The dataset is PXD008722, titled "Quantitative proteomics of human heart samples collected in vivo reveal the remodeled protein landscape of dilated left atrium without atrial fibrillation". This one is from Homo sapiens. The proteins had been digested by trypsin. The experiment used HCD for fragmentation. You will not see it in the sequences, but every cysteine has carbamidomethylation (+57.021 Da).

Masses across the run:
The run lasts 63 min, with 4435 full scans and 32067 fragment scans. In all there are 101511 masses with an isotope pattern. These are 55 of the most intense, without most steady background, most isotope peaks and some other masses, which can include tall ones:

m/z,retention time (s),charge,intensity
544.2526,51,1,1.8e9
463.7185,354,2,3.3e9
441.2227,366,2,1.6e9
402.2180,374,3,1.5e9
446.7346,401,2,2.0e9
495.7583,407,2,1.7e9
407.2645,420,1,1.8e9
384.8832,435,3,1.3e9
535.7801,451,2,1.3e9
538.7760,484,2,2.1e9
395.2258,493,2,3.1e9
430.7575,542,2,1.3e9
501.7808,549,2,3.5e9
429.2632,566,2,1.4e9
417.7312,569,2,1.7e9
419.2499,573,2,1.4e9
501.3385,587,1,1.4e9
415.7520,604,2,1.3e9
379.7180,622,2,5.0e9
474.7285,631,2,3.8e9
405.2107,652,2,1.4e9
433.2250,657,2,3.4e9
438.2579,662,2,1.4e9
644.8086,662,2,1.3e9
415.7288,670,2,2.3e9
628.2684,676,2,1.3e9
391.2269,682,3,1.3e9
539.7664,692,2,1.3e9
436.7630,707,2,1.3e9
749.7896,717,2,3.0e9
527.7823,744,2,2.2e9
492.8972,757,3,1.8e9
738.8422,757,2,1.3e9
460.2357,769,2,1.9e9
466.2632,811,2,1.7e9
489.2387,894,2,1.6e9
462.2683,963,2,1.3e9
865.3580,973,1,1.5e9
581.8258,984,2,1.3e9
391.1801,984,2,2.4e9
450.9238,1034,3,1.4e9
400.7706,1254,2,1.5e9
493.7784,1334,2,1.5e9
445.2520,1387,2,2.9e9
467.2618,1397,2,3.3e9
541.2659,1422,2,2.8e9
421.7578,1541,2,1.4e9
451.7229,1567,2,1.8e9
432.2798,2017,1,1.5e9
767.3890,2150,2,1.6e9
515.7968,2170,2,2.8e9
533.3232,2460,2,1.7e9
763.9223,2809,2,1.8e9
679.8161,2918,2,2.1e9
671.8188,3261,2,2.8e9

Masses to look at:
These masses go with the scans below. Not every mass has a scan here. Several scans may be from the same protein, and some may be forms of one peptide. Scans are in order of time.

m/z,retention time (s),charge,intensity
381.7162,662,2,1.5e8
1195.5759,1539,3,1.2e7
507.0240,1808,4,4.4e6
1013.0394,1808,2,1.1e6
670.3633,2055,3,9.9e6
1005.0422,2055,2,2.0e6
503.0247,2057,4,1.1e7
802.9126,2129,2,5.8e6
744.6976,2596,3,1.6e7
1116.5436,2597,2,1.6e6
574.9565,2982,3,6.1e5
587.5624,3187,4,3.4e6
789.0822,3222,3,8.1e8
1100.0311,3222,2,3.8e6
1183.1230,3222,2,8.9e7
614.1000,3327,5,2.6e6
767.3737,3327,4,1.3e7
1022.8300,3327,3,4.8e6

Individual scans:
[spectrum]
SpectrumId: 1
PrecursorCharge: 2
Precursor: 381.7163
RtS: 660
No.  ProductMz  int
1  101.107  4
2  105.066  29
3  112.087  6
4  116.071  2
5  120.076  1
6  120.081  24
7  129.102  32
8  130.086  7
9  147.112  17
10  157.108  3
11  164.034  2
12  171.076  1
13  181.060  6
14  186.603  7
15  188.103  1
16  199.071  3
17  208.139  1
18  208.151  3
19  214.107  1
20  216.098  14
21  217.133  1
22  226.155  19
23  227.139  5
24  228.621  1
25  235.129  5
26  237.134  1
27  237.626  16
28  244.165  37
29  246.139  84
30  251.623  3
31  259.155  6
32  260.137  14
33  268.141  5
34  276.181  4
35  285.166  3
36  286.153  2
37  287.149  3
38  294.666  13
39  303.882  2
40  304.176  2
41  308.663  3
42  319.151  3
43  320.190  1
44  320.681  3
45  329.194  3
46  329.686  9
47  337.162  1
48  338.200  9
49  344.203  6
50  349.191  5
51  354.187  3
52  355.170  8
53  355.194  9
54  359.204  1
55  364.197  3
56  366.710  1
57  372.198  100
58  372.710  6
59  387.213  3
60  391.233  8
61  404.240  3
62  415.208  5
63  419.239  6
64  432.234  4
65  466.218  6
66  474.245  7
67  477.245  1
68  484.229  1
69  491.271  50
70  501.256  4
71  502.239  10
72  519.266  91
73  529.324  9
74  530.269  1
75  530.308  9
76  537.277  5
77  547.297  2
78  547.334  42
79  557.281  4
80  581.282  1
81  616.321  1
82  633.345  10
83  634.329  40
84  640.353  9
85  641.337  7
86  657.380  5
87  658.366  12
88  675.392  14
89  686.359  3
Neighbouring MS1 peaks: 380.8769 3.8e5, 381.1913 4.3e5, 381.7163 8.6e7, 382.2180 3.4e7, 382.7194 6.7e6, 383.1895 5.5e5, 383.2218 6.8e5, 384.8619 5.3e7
Rank 1: no reliable match

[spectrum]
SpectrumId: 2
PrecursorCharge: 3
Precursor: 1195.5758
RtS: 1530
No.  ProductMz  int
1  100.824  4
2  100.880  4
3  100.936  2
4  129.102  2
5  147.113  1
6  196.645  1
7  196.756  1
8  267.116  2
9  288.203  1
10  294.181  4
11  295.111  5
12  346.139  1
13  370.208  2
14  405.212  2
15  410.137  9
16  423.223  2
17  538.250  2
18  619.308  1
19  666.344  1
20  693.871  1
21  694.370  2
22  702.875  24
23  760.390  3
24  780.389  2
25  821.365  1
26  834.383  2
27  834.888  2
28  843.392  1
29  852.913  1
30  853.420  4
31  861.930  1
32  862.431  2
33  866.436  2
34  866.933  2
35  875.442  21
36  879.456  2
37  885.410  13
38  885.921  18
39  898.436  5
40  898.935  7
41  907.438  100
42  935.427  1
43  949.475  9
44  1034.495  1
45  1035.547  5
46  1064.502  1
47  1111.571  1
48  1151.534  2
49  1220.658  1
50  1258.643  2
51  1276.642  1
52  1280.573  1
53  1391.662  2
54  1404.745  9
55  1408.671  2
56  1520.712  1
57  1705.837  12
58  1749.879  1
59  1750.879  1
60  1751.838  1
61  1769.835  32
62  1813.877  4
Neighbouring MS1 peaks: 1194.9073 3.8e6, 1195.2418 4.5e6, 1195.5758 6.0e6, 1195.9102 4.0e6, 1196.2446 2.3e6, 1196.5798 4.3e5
Rank 1: unidentified

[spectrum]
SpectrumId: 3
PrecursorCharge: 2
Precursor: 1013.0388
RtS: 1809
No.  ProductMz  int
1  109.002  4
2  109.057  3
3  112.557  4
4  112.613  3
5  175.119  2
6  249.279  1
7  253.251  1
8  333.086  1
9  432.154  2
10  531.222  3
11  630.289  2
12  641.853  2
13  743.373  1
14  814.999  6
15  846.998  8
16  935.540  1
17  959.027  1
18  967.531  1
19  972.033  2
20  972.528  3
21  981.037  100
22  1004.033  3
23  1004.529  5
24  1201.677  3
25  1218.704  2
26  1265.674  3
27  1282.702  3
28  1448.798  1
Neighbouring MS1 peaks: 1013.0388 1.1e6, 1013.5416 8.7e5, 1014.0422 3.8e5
Rank 1: GCDVVVIPAGVPRKPGM[Oxidation]TR
Conf.: 0.90
Protein: Malate dehydrogenase, mitochondrial (MDH2, P40926)
Fragment matches: 175.119 = y(1)+, 333.086 = b(3)+, 432.154 = b(4)+, 531.222 = b(5)+, 630.289 = b(6)+, 641.853 = y(12)++, 743.373 = b(7)+, 814.999 = y(16)-CH4SO++, 846.998 = y(16)++, 981.037 = prec-CH4SO++, 1004.033 = prec-H2O++, 1004.529 = prec-NH3++, 1218.704 = y(12)-CH4SO+, 1265.674 = y(12)-NH3+, 1282.702 = y(12)+, 1448.798 = b(14)+

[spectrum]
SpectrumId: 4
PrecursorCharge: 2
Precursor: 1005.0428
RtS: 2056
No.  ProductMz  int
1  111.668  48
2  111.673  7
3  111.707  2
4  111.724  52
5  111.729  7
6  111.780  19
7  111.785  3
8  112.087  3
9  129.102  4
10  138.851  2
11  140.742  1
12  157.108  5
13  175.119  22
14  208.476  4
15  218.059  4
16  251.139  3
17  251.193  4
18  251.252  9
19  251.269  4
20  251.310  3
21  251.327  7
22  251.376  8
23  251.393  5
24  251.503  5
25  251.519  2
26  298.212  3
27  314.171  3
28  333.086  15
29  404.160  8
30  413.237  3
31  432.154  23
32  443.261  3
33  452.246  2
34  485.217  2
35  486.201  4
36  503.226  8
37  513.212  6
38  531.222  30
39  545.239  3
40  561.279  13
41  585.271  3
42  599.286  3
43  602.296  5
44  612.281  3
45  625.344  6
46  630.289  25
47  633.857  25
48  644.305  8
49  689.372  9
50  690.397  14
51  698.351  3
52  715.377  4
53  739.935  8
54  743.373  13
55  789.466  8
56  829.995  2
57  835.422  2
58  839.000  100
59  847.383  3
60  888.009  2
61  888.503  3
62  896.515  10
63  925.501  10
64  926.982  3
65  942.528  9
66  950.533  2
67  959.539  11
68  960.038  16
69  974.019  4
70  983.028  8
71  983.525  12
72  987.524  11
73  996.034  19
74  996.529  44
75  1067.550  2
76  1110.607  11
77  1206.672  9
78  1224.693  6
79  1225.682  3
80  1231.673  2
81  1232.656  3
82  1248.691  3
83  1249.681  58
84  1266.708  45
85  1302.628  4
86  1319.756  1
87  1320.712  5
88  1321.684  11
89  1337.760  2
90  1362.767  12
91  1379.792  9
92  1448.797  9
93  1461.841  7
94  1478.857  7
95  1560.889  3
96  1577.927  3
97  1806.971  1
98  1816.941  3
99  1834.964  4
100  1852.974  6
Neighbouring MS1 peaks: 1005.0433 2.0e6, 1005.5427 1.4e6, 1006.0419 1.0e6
Relative to scan 3, this peptide measures about 15.99 Da lighter. Shared peaks include scan 3's b(3)+, b(4)+, b(5)+, b(6)+, b(7)+, b(14)+ and y(1)+. Moved by the same mass, divided by the ion's charge: that scan's y(12)+ to 1266.708, y(12)++ to 633.857, y(16)++ to 839.000.
Rank 1: GCDVVVIPAGVPRKPGMTR
Conf.: 0.99
Protein: Malate dehydrogenase, mitochondrial (MDH2, P40926)
Fragment matches: 112.087 = immonium R-NH3, 157.108 = y(1)-H2O+, 175.119 = y(1)+, 218.059 = b(2)+, 298.212 = VVV internal, 314.171 = DVV internal, 333.086 = b(3)+, 404.160 = a(4)+, 413.237 = DVVV internal, 432.154 = b(4)+, 503.226 = a(5)+, 513.212 = b(5)-H2O+, 531.222 = b(5)+, 561.279 = y(5)+, 602.296 = a(6)+, 612.281 = b(6)-H2O+, 625.344 = y(12)-NH3++, 630.289 = b(6)+, 633.857 = y(12)++, 689.372 = y(6)+, 690.397 = y(13)++, 715.377 = a(7)+, 739.935 = y(14)++, 743.373 = b(7)+, 789.466 = y(15)++, 829.995 = y(16)-H2O++, 839.000 = y(16)++, 888.009 = y(17)-NH3++, 888.503 = y(17)-NH3++ isotope, 896.515 = y(17)++, 925.501 = y(8)-NH3+, 942.528 = y(8)+, 996.034 = prec-H2O++, 996.529 = prec-NH3++, 1067.550 = b(11)+, 1248.691 = y(12)-H2O+, 1249.681 = y(12)-NH3+, 1266.708 = y(12)+, 1320.712 = b(13)+, 1362.767 = y(13)-NH3+, 1379.792 = y(13)+, 1448.797 = b(14)+, 1461.841 = y(14)-NH3+, 1478.857 = y(14)+, 1560.889 = y(15)-NH3+, 1577.927 = y(15)+, 1806.971 = a(18)+, 1816.941 = b(18)-H2O+, 1834.964 = b(18)+

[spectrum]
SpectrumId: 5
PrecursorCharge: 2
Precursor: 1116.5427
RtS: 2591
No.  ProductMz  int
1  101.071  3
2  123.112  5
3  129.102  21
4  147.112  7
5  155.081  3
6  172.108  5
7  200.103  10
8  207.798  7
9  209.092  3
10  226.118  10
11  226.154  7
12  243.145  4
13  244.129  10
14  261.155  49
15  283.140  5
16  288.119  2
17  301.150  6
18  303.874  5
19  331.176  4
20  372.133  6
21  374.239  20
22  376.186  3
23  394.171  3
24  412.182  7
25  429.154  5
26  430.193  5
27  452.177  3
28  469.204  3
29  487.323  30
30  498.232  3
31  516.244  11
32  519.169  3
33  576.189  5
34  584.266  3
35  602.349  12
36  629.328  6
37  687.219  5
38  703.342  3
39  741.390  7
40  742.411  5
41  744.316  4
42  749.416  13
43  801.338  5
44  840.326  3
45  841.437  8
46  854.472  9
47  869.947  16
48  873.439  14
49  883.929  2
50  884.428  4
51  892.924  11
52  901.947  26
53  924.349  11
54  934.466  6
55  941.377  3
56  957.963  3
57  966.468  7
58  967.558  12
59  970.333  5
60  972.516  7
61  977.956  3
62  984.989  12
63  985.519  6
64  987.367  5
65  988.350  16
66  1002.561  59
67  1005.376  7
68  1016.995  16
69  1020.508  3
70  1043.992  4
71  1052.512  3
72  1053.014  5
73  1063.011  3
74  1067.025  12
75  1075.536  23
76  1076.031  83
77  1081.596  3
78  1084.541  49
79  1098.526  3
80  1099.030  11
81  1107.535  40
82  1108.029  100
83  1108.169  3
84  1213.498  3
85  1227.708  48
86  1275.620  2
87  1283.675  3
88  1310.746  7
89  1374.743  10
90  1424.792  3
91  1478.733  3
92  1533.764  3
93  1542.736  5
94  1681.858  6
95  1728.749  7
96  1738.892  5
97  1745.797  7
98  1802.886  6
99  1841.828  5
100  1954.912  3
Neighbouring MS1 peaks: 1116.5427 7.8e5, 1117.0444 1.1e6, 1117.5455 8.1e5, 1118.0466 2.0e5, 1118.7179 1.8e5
Rank 1: QATEGPCNM[Oxidation]PKPGVFDLINK
Conf.: 0.99
Protein: Enoyl-CoA delta isomerase 2 (ECI2, O75521)
Fragment matches: 101.071 = a(1)+, 129.102 = y(1)-H2O+, 147.112 = y(1)+, 155.081 = GP internal, 172.108 = a(2)+, 200.103 = b(2)+, 226.154 = PK internal, 243.145 = y(2)-H2O+, 244.129 = y(2)-NH3+, 261.155 = y(2)+, 283.140 = b(3)-H2O+, 288.119 = TEG internal, 301.150 = b(3)+, 372.133 = PCN internal, 374.239 = y(3)+, 376.186 = FDL internal, 412.182 = b(4)-H2O+, 429.154 = GPCN internal, 430.193 = b(4)+, 469.204 = b(5)-H2O+, 487.323 = y(4)+, 516.244 = PGVFD internal, 519.169 = PCNM[Oxidation] internal, 584.266 = b(6)+, 602.349 = y(5)+, 629.328 = PGVFDL internal, 744.316 = PCNM[Oxidation]PK internal, 749.416 = y(6)+, 840.326 = b(8)-H2O+, 841.437 = y(15)-CH4SO++, 869.947 = y(16)-CH4SO++, 873.439 = y(15)++, 901.947 = y(16)++, 934.466 = y(17)-CH4SO++, 941.377 = b(9)-CH4SO+, 957.963 = y(17)-NH3++, 966.468 = y(17)++, 977.956 = b(18)-NH3++, 984.989 = y(18)-CH4SO++, 987.367 = b(9)-H2O+, 988.350 = b(9)-NH3+, 1002.561 = y(9)+, 1005.376 = b(9)+, 1016.995 = y(18)++, 1020.508 = y(19)-CH4SO++, 1043.992 = y(19)-NH3++, 1052.512 = y(19)++, 1053.014 = y(19)++ isotope, 1084.541 = prec-CH4SO++, 1107.535 = prec-H2O++, 1108.029 = prec-NH3++, 1213.498 = b(11)-NH3+, 1227.708 = y(11)+, 1310.746 = y(12)-CH4SO+, 1374.743 = y(12)+, 1424.792 = y(13)-CH4SO+, 1738.892 = y(16)-CH4SO+, 1802.886 = y(16)+, 1841.828 = b(17)-NH3+, 1954.912 = b(18)-NH3+

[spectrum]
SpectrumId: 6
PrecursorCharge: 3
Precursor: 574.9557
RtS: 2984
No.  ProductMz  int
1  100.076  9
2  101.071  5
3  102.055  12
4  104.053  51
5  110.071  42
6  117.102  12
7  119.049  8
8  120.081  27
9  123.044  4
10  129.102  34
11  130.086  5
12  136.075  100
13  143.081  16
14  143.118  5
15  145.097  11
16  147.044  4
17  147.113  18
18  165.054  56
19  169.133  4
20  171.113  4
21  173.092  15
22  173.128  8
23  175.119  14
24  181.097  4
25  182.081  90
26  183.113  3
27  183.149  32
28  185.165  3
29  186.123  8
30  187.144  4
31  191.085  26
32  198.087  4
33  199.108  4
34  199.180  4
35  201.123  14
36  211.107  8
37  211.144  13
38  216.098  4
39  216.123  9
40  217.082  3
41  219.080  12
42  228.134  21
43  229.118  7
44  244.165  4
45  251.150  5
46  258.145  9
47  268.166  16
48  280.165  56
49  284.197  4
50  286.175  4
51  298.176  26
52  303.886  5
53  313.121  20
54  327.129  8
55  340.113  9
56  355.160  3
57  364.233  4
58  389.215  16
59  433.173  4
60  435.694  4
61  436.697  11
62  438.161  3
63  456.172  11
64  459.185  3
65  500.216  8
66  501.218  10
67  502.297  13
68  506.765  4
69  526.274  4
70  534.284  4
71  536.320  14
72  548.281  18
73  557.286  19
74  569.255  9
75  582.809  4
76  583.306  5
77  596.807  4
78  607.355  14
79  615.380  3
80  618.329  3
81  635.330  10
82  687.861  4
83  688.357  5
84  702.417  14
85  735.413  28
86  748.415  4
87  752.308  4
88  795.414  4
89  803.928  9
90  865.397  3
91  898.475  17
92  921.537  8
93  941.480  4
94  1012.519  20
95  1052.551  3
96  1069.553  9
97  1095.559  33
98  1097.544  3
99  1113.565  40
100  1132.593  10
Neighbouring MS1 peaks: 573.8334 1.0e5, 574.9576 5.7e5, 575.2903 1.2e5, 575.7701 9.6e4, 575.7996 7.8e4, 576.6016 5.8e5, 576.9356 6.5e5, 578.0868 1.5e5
Rank 1: no reliable match

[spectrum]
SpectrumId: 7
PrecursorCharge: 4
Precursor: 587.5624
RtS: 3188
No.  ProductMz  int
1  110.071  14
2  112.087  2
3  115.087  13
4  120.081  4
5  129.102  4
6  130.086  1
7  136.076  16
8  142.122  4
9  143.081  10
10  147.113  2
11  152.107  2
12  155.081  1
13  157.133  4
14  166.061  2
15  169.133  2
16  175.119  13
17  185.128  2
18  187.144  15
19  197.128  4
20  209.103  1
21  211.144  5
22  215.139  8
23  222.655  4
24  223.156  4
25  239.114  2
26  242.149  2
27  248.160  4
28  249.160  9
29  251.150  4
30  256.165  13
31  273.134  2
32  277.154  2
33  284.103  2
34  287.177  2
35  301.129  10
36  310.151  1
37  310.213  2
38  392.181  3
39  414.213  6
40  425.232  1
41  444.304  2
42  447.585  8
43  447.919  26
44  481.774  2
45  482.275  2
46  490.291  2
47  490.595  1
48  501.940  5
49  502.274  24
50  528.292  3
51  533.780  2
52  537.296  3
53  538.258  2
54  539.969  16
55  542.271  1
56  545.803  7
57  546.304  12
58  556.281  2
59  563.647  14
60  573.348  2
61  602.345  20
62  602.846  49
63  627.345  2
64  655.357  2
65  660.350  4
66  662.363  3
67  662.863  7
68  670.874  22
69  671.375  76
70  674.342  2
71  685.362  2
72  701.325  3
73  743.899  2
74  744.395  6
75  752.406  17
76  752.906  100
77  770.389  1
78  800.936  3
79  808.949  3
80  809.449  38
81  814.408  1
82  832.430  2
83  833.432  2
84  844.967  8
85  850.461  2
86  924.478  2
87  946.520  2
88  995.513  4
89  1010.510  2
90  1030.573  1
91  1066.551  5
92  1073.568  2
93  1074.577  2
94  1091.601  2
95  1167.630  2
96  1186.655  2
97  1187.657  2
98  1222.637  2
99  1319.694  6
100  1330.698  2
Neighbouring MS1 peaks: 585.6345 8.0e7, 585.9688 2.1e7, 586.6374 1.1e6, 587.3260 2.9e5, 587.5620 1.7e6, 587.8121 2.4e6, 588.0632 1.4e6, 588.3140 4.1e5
Rank 1: LTLYDIAHTPGVAADLS[Dehydrated]HIETK
Conf.: 0.60
Also possible: LTLYDIAHTPGVAAD[Dehydrated]LSHIETK, 0.15; none of these, 0.25
The doubt is over which residue is modified.
Protein: Malate dehydrogenase, mitochondrial (MDH2, P40926), if the peptide is right
Fragment matches for the first candidate: 110.071 = immonium H, 129.102 = y(1)-H2O+, 130.086 = y(1)-NH3+, 136.076 = immonium Y, 147.113 = y(1)+, 187.144 = a(2)+, 197.128 = b(2)-H2O+, 215.139 = b(2)+, 248.160 = y(2)+, 310.213 = b(3)-H2O+, 490.291 = y(4)+, 533.780 = y(10)++, 627.345 = y(5)+, 660.350 = y(13)++, 809.449 = y(7)+, 924.478 = y(8)+, 995.513 = y(9)+, 1010.510 = y(19)++, 1066.551 = y(10)+, 1222.637 = y(12)+, 1319.694 = y(13)+

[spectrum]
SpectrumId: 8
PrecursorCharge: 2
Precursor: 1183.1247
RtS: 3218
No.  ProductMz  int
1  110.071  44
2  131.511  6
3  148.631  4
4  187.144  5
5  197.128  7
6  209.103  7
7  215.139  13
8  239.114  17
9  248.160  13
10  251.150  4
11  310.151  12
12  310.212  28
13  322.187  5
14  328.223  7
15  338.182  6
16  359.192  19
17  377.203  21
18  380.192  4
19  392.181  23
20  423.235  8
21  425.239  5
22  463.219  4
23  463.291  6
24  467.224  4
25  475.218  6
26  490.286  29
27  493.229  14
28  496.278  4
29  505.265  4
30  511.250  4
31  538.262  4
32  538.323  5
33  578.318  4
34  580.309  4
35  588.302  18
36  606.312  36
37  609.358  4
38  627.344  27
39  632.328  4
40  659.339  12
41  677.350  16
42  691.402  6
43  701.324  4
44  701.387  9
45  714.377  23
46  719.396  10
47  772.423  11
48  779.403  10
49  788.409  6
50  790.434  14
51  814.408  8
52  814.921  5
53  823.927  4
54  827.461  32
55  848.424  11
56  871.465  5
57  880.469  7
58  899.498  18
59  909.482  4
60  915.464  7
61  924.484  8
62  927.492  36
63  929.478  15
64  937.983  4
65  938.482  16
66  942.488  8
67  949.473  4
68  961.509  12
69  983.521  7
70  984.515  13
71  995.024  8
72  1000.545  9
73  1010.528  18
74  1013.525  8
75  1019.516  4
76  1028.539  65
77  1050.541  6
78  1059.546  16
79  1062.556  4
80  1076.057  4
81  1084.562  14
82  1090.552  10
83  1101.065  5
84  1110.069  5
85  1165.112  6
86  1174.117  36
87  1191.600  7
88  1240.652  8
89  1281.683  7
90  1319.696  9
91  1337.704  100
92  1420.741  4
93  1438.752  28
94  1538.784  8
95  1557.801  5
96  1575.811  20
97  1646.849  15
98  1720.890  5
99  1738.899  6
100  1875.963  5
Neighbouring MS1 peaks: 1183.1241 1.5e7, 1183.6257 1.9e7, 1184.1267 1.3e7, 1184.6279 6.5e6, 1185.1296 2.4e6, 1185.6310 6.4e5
Rank 1: LTLYDIAHTPGVAADLSHIETK
Conf.: 0.99
Protein: Malate dehydrogenase, mitochondrial (MDH2, P40926)
Fragment matches: 110.071 = immonium H, 187.144 = a(2)+, 197.128 = b(2)-H2O+, 209.103 = AH internal, 215.139 = b(2)+, 239.114 = HT internal, 248.160 = y(2)+, 251.150 = HI internal, 310.151 = AHT internal, 310.212 = b(3)-H2O+, 322.187 = IAH internal, 328.223 = b(3)+, 338.182 = LSH internal, 359.192 = y(3)-H2O+, 377.203 = y(3)+, 380.192 = HIE internal, 392.181 = LYD internal, 423.235 = IAHT internal, 463.219 = YDIA internal, 467.224 = SHIE internal, 490.286 = y(4)+, 493.229 = TLYD internal, 505.265 = LYDI internal, 511.250 = PGVAAD internal, 578.318 = a(5)+, 588.302 = b(5)-H2O+, 606.312 = b(5)+, 627.344 = y(5)+, 691.402 = a(6)+, 701.387 = b(6)-H2O+, 714.377 = y(6)+, 719.396 = b(6)+, 772.423 = b(7)-H2O+, 779.403 = y(15)-H2O++, 788.409 = y(15)++, 790.434 = b(7)+, 814.921 = y(16)-H2O++, 823.927 = y(16)++, 827.461 = y(7)+, 871.465 = y(17)-H2O++, 880.469 = y(17)++, 899.498 = a(8)+, 909.482 = b(8)-H2O+, 924.484 = y(8)-H2O+, 927.492 = b(8)+, 929.478 = b(18)-H2O++, 937.983 = y(18)++, 938.482 = b(18)++, 942.488 = y(8)+, 995.024 = b(19)++, 1000.545 = a(9)+, 1010.528 = b(9)-H2O+, 1013.525 = y(9)+, 1019.516 = y(19)++, 1028.539 = b(9)+, 1050.541 = b(20)-H2O++, 1059.546 = b(20)++, 1076.057 = y(20)++, 1084.562 = y(10)+, 1101.065 = b(21)-H2O++, 1110.069 = b(21)++, 1174.117 = prec-H2O++, 1240.652 = y(12)+, 1281.683 = b(12)+, 1319.696 = y(13)-H2O+, 1337.704 = y(13)+, 1420.741 = y(14)-H2O+, 1438.752 = y(14)+, 1538.784 = b(15)+, 1557.801 = y(15)-H2O+, 1575.811 = y(15)+, 1646.849 = y(16)+, 1720.890 = b(17)-H2O+, 1738.899 = b(17)+, 1875.963 = b(18)+

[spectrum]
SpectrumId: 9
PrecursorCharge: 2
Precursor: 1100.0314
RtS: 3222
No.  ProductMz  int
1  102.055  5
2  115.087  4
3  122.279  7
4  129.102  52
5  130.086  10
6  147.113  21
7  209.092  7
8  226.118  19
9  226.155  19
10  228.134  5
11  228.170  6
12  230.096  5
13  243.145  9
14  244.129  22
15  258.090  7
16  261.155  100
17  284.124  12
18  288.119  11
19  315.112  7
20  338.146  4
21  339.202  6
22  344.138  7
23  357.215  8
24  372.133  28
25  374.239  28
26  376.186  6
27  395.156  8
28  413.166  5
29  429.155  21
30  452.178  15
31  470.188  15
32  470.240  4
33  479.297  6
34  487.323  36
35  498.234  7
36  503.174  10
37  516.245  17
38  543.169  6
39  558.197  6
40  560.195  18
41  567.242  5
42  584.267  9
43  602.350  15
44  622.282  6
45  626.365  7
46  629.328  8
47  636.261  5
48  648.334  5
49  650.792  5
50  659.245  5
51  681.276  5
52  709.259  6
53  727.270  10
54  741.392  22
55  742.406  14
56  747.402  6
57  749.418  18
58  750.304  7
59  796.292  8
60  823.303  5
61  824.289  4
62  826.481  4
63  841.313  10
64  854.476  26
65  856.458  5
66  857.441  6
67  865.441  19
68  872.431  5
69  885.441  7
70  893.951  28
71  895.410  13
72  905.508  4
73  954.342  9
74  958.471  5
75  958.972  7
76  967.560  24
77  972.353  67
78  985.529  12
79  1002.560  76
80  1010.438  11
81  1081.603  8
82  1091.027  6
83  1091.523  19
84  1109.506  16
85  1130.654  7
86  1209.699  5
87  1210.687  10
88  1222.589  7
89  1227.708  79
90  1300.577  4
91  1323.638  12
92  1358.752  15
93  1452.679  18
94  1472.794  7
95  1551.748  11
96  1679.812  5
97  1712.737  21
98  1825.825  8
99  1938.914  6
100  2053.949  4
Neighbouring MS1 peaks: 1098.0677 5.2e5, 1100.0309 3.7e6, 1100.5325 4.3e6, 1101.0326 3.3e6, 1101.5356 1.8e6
Relative to scan 5, the neutral mass is about 33.02 Da lighter. Recurring here: that scan's y(1)+, y(2)+, y(3)+, y(4)+, y(5)+, y(6)+, y(9)+ and y(11)+. Moved by the same mass: scan 5's b(9)+ to 972.353.
Rank 1: [Gln->pyro-Glu]-QATEGPCNMPKPGVFDLINK
Conf.: 0.99
Protein: Enoyl-CoA delta isomerase 2 (ECI2, O75521)
Fragment matches: 102.055 = immonium E, 129.102 = y(1)-H2O+, 130.086 = y(1)-NH3+, 147.113 = y(1)+, 226.155 = PK internal, 228.134 = IN internal, 230.096 = PC-CO internal, 243.145 = y(2)-H2O+, 244.129 = y(2)-NH3+, 258.090 = PC internal, 261.155 = y(2)+, 284.124 = b(3)+, 288.119 = TEG internal, 315.112 = GPC internal, 357.215 = y(3)-NH3+, 372.133 = PCN internal, 374.239 = y(3)+, 376.186 = FDL internal, 395.156 = b(4)-H2O+, 413.166 = b(4)+, 429.155 = GPCN internal, 452.178 = b(5)-H2O+, 470.188 = b(5)+, 479.297 = PKPGV internal, 487.323 = y(4)+, 503.174 = PCNM internal, 516.245 = PGVFD internal, 567.242 = b(6)+, 602.350 = y(5)+, 626.365 = PKPGVF internal, 629.328 = PGVFDL internal, 709.259 = b(7)-H2O+, 727.270 = b(7)+, 749.418 = y(6)+, 823.303 = b(8)-H2O+, 824.289 = b(8)-NH3+, 841.313 = b(8)+, 865.441 = y(15)++, 885.441 = y(16)-NH3++, 893.951 = y(16)++, 905.508 = y(8)+, 954.342 = b(9)-H2O+, 958.471 = y(17)++, 958.972 = y(17)++ isotope, 972.353 = b(9)+, 985.529 = y(9)-NH3+, 1002.560 = y(9)+, 1091.027 = prec-H2O++, 1091.523 = prec-NH3++, 1130.654 = y(10)+, 1209.699 = y(11)-H2O+, 1210.687 = y(11)-NH3+, 1227.708 = y(11)+, 1358.752 = y(12)+, 1472.794 = y(13)+, 1712.737 = b(16)+, 1825.825 = b(17)+, 1938.914 = b(18)+

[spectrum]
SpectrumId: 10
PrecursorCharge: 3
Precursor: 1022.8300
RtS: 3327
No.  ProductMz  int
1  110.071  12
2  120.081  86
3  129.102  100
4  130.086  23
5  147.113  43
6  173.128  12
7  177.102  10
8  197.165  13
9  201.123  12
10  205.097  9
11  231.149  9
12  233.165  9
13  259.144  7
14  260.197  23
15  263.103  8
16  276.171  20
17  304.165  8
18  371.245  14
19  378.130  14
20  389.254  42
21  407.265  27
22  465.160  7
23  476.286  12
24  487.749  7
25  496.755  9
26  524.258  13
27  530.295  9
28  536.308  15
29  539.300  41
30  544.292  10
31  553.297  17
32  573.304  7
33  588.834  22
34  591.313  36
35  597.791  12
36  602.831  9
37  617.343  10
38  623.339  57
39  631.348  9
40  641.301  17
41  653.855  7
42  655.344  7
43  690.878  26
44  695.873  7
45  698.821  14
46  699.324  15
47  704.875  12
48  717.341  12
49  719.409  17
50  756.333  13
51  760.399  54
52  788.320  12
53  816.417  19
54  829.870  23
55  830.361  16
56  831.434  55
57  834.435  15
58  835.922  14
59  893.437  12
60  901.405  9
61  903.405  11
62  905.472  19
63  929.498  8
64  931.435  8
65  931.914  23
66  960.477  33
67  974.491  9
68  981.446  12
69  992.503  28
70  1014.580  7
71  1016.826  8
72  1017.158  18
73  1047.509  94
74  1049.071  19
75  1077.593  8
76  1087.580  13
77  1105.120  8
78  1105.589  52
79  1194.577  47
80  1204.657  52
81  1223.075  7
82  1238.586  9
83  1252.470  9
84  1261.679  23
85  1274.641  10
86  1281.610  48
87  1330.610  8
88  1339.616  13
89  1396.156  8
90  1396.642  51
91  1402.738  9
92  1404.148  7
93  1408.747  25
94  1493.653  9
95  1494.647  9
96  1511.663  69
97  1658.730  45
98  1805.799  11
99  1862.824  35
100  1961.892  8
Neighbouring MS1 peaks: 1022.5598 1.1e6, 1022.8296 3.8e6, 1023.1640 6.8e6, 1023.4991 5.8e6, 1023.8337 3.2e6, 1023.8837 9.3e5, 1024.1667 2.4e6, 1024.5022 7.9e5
Rank 1: KFISDKDASIVGFFDDSFSEAHSEFLK
Conf.: 0.99
Protein: Protein disulfide-isomerase A3 (PDIA3, P30101)
Fragment matches: 110.071 = immonium H, 120.081 = immonium F, 129.102 = y(1)-H2O+, 130.086 = y(1)-NH3+, 147.113 = y(1)+, 173.128 = IS-CO internal, 177.102 = GF-CO internal, 201.123 = IS internal, 205.097 = GF internal, 259.144 = b(2)-NH3+, 260.197 = y(2)+, 263.103 = FD internal, 276.171 = b(2)+, 304.165 = VGF internal, 371.245 = b(3)-H2O+, 378.130 = FDD internal, 389.254 = b(3)+, 407.265 = y(3)+, 465.160 = FDDS internal, 476.286 = b(4)+, 487.749 = b(9)-H2O++, 496.755 = b(9)++, 524.258 = y(9)++, 536.308 = y(4)+, 544.292 = b(10)-H2O++, 553.297 = b(10)++, 573.304 = b(5)-H2O+, 591.313 = b(5)+, 597.791 = y(10)++, 602.831 = b(11)++, 623.339 = y(5)+, 631.348 = b(12)++, 695.873 = b(13)-H2O++, 698.821 = y(12)++, 699.324 = y(12)++ isotope, 704.875 = b(13)++, 719.409 = b(6)+, 756.333 = y(13)++, 760.399 = y(6)+, 816.417 = b(7)-H2O+, 829.870 = y(14)++, 831.434 = y(7)+, 834.435 = b(7)+, 835.922 = b(15)++, 893.437 = b(16)++, 903.405 = y(15)++, 905.472 = b(8)+, 931.914 = y(16)++, 960.477 = y(8)+, 974.491 = b(9)-H2O+, 981.446 = y(17)++, 992.503 = b(9)+, 1016.826 = prec-H2O+++, 1017.158 = prec-NH3+++, 1047.509 = y(9)+, 1077.593 = a(10)+, 1087.580 = b(10)-H2O+, 1105.589 = b(10)+, 1194.577 = y(10)+, 1204.657 = b(11)+, 1238.586 = y(22)++, 1261.679 = b(12)+, 1281.610 = y(11)+, 1330.610 = b(24)++, 1339.616 = y(24)++, 1396.156 = y(25)++, 1396.642 = y(12)+, 1404.148 = b(25)++, 1408.747 = b(13)+, 1493.653 = y(13)-H2O+, 1494.647 = y(13)-NH3+, 1511.663 = y(13)+, 1658.730 = y(14)+, 1805.799 = y(15)+, 1862.824 = y(16)+, 1961.892 = y(17)+

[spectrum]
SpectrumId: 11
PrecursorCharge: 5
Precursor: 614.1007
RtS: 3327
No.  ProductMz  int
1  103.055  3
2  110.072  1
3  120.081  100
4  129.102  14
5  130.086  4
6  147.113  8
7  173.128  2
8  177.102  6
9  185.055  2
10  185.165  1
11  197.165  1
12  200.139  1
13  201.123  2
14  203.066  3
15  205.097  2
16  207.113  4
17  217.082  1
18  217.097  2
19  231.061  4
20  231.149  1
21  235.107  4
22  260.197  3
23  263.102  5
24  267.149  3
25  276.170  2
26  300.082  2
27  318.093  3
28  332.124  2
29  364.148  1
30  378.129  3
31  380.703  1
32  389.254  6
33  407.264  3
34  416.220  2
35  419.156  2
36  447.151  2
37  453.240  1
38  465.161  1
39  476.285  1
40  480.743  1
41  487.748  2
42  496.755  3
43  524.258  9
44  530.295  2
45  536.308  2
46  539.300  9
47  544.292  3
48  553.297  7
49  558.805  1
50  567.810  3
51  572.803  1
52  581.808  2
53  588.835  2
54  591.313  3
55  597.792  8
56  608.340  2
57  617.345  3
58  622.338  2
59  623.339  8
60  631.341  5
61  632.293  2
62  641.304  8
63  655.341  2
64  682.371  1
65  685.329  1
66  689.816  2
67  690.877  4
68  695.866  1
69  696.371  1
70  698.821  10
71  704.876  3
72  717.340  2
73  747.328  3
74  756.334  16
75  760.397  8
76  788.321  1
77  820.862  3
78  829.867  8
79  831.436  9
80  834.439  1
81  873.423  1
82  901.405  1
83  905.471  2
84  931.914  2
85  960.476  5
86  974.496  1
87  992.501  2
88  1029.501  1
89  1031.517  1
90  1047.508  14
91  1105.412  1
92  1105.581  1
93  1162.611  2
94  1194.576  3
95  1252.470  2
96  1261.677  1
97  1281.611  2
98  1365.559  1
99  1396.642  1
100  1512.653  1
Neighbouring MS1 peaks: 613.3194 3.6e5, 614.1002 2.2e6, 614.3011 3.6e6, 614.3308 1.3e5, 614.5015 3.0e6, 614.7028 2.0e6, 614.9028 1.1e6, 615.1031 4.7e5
The same neutral mass as scan 10, at another charge and at about the same time. Shared peaks include that scan's y(10)+, y(10)++, y(11)+, y(12)+, y(12)++, y(13)++, y(14)++ and y(16)++.
Rank 1: KFISDKDASIVGFFDDSFSEAHSEFLK
Conf.: 0.99
Protein: Protein disulfide-isomerase A3 (PDIA3, P30101)
Fragment matches: 110.072 = immonium H, 120.081 = immonium F, 129.102 = y(1)-H2O+, 130.086 = y(1)-NH3+, 147.113 = y(1)+, 173.128 = IS-CO internal, 177.102 = GF-CO internal, 185.055 = SD-H2O internal, 201.123 = IS internal, 203.066 = SD internal, 205.097 = GF internal, 207.113 = SF-CO internal, 217.082 = SE internal, 217.097 = SF-H2O internal, 231.061 = DD internal, 235.107 = SF internal, 260.197 = y(2)+, 263.102 = FD internal, 276.170 = b(2)+, 300.082 = DDS-H2O internal, 318.093 = DDS internal, 364.148 = FSE internal, 378.129 = FDD internal, 380.703 = y(6)++, 389.254 = b(3)+, 407.264 = y(3)+, 416.220 = y(7)++, 453.240 = b(8)++, 465.161 = FDDS internal, 476.285 = b(4)+, 480.743 = y(8)++, 487.748 = b(9)-H2O++, 496.755 = b(9)++, 524.258 = y(9)++, 536.308 = y(4)+, 544.292 = b(10)-H2O++, 553.297 = b(10)++, 591.313 = b(5)+, 597.792 = y(10)++, 622.338 = b(12)-H2O++, 623.339 = y(5)+, 631.341 = b(12)++, 641.304 = y(11)++, 689.816 = y(12)-H2O++, 695.866 = b(13)-H2O++, 696.371 = b(13)-H2O++ isotope, 698.821 = y(12)++, 704.876 = b(13)++, 747.328 = y(13)-H2O++, 756.334 = y(13)++, 760.397 = y(6)+, 820.862 = y(14)-H2O++, 829.867 = y(14)++, 831.436 = y(7)+, 834.439 = b(7)+, 905.471 = b(8)+, 931.914 = y(16)++, 960.476 = y(8)+, 974.496 = b(9)-H2O+, 992.501 = b(9)+, 1029.501 = y(9)-H2O+, 1047.508 = y(9)+, 1105.581 = b(10)+, 1194.576 = y(10)+, 1261.677 = b(12)+, 1281.611 = y(11)+, 1396.642 = y(12)+

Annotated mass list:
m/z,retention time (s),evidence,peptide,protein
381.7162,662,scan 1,not assigned,-
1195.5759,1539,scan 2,not assigned,-
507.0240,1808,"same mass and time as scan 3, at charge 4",GCDVVVIPAGVPRKPGM[Oxidation]TR,MDH2
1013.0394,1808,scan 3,GCDVVVIPAGVPRKPGM[Oxidation]TR,MDH2
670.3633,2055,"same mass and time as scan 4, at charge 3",GCDVVVIPAGVPRKPGMTR,MDH2
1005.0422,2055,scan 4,GCDVVVIPAGVPRKPGMTR,MDH2
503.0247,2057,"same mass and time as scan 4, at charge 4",GCDVVVIPAGVPRKPGMTR,MDH2
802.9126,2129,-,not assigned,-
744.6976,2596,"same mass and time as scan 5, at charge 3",QATEGPCNM[Oxidation]PKPGVFDLINK,ECI2
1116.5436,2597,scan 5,QATEGPCNM[Oxidation]PKPGVFDLINK,ECI2
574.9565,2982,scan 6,not assigned,-
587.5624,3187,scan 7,LTLYDIAHTPGVAADLS[Dehydrated]HIETK (uncertain),"MDH2, if the peptide is right"
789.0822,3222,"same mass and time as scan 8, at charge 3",LTLYDIAHTPGVAADLSHIETK,MDH2
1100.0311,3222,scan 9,[Gln->pyro-Glu]-QATEGPCNMPKPGVFDLINK,ECI2
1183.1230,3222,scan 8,LTLYDIAHTPGVAADLSHIETK,MDH2
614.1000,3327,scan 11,KFISDKDASIVGFFDDSFSEAHSEFLK,PDIA3
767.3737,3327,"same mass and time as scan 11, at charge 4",KFISDKDASIVGFFDDSFSEAHSEFLK,PDIA3
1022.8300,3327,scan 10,KFISDKDASIVGFFDDSFSEAHSEFLK,PDIA3

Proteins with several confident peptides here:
- Scans 3, 4 and 8: 2 peptides of Malate dehydrogenase, mitochondrial (MDH2, P40926). These scans cover residues 53-74 and 92-110 of its 338 residues. Scan 7 may belong here too.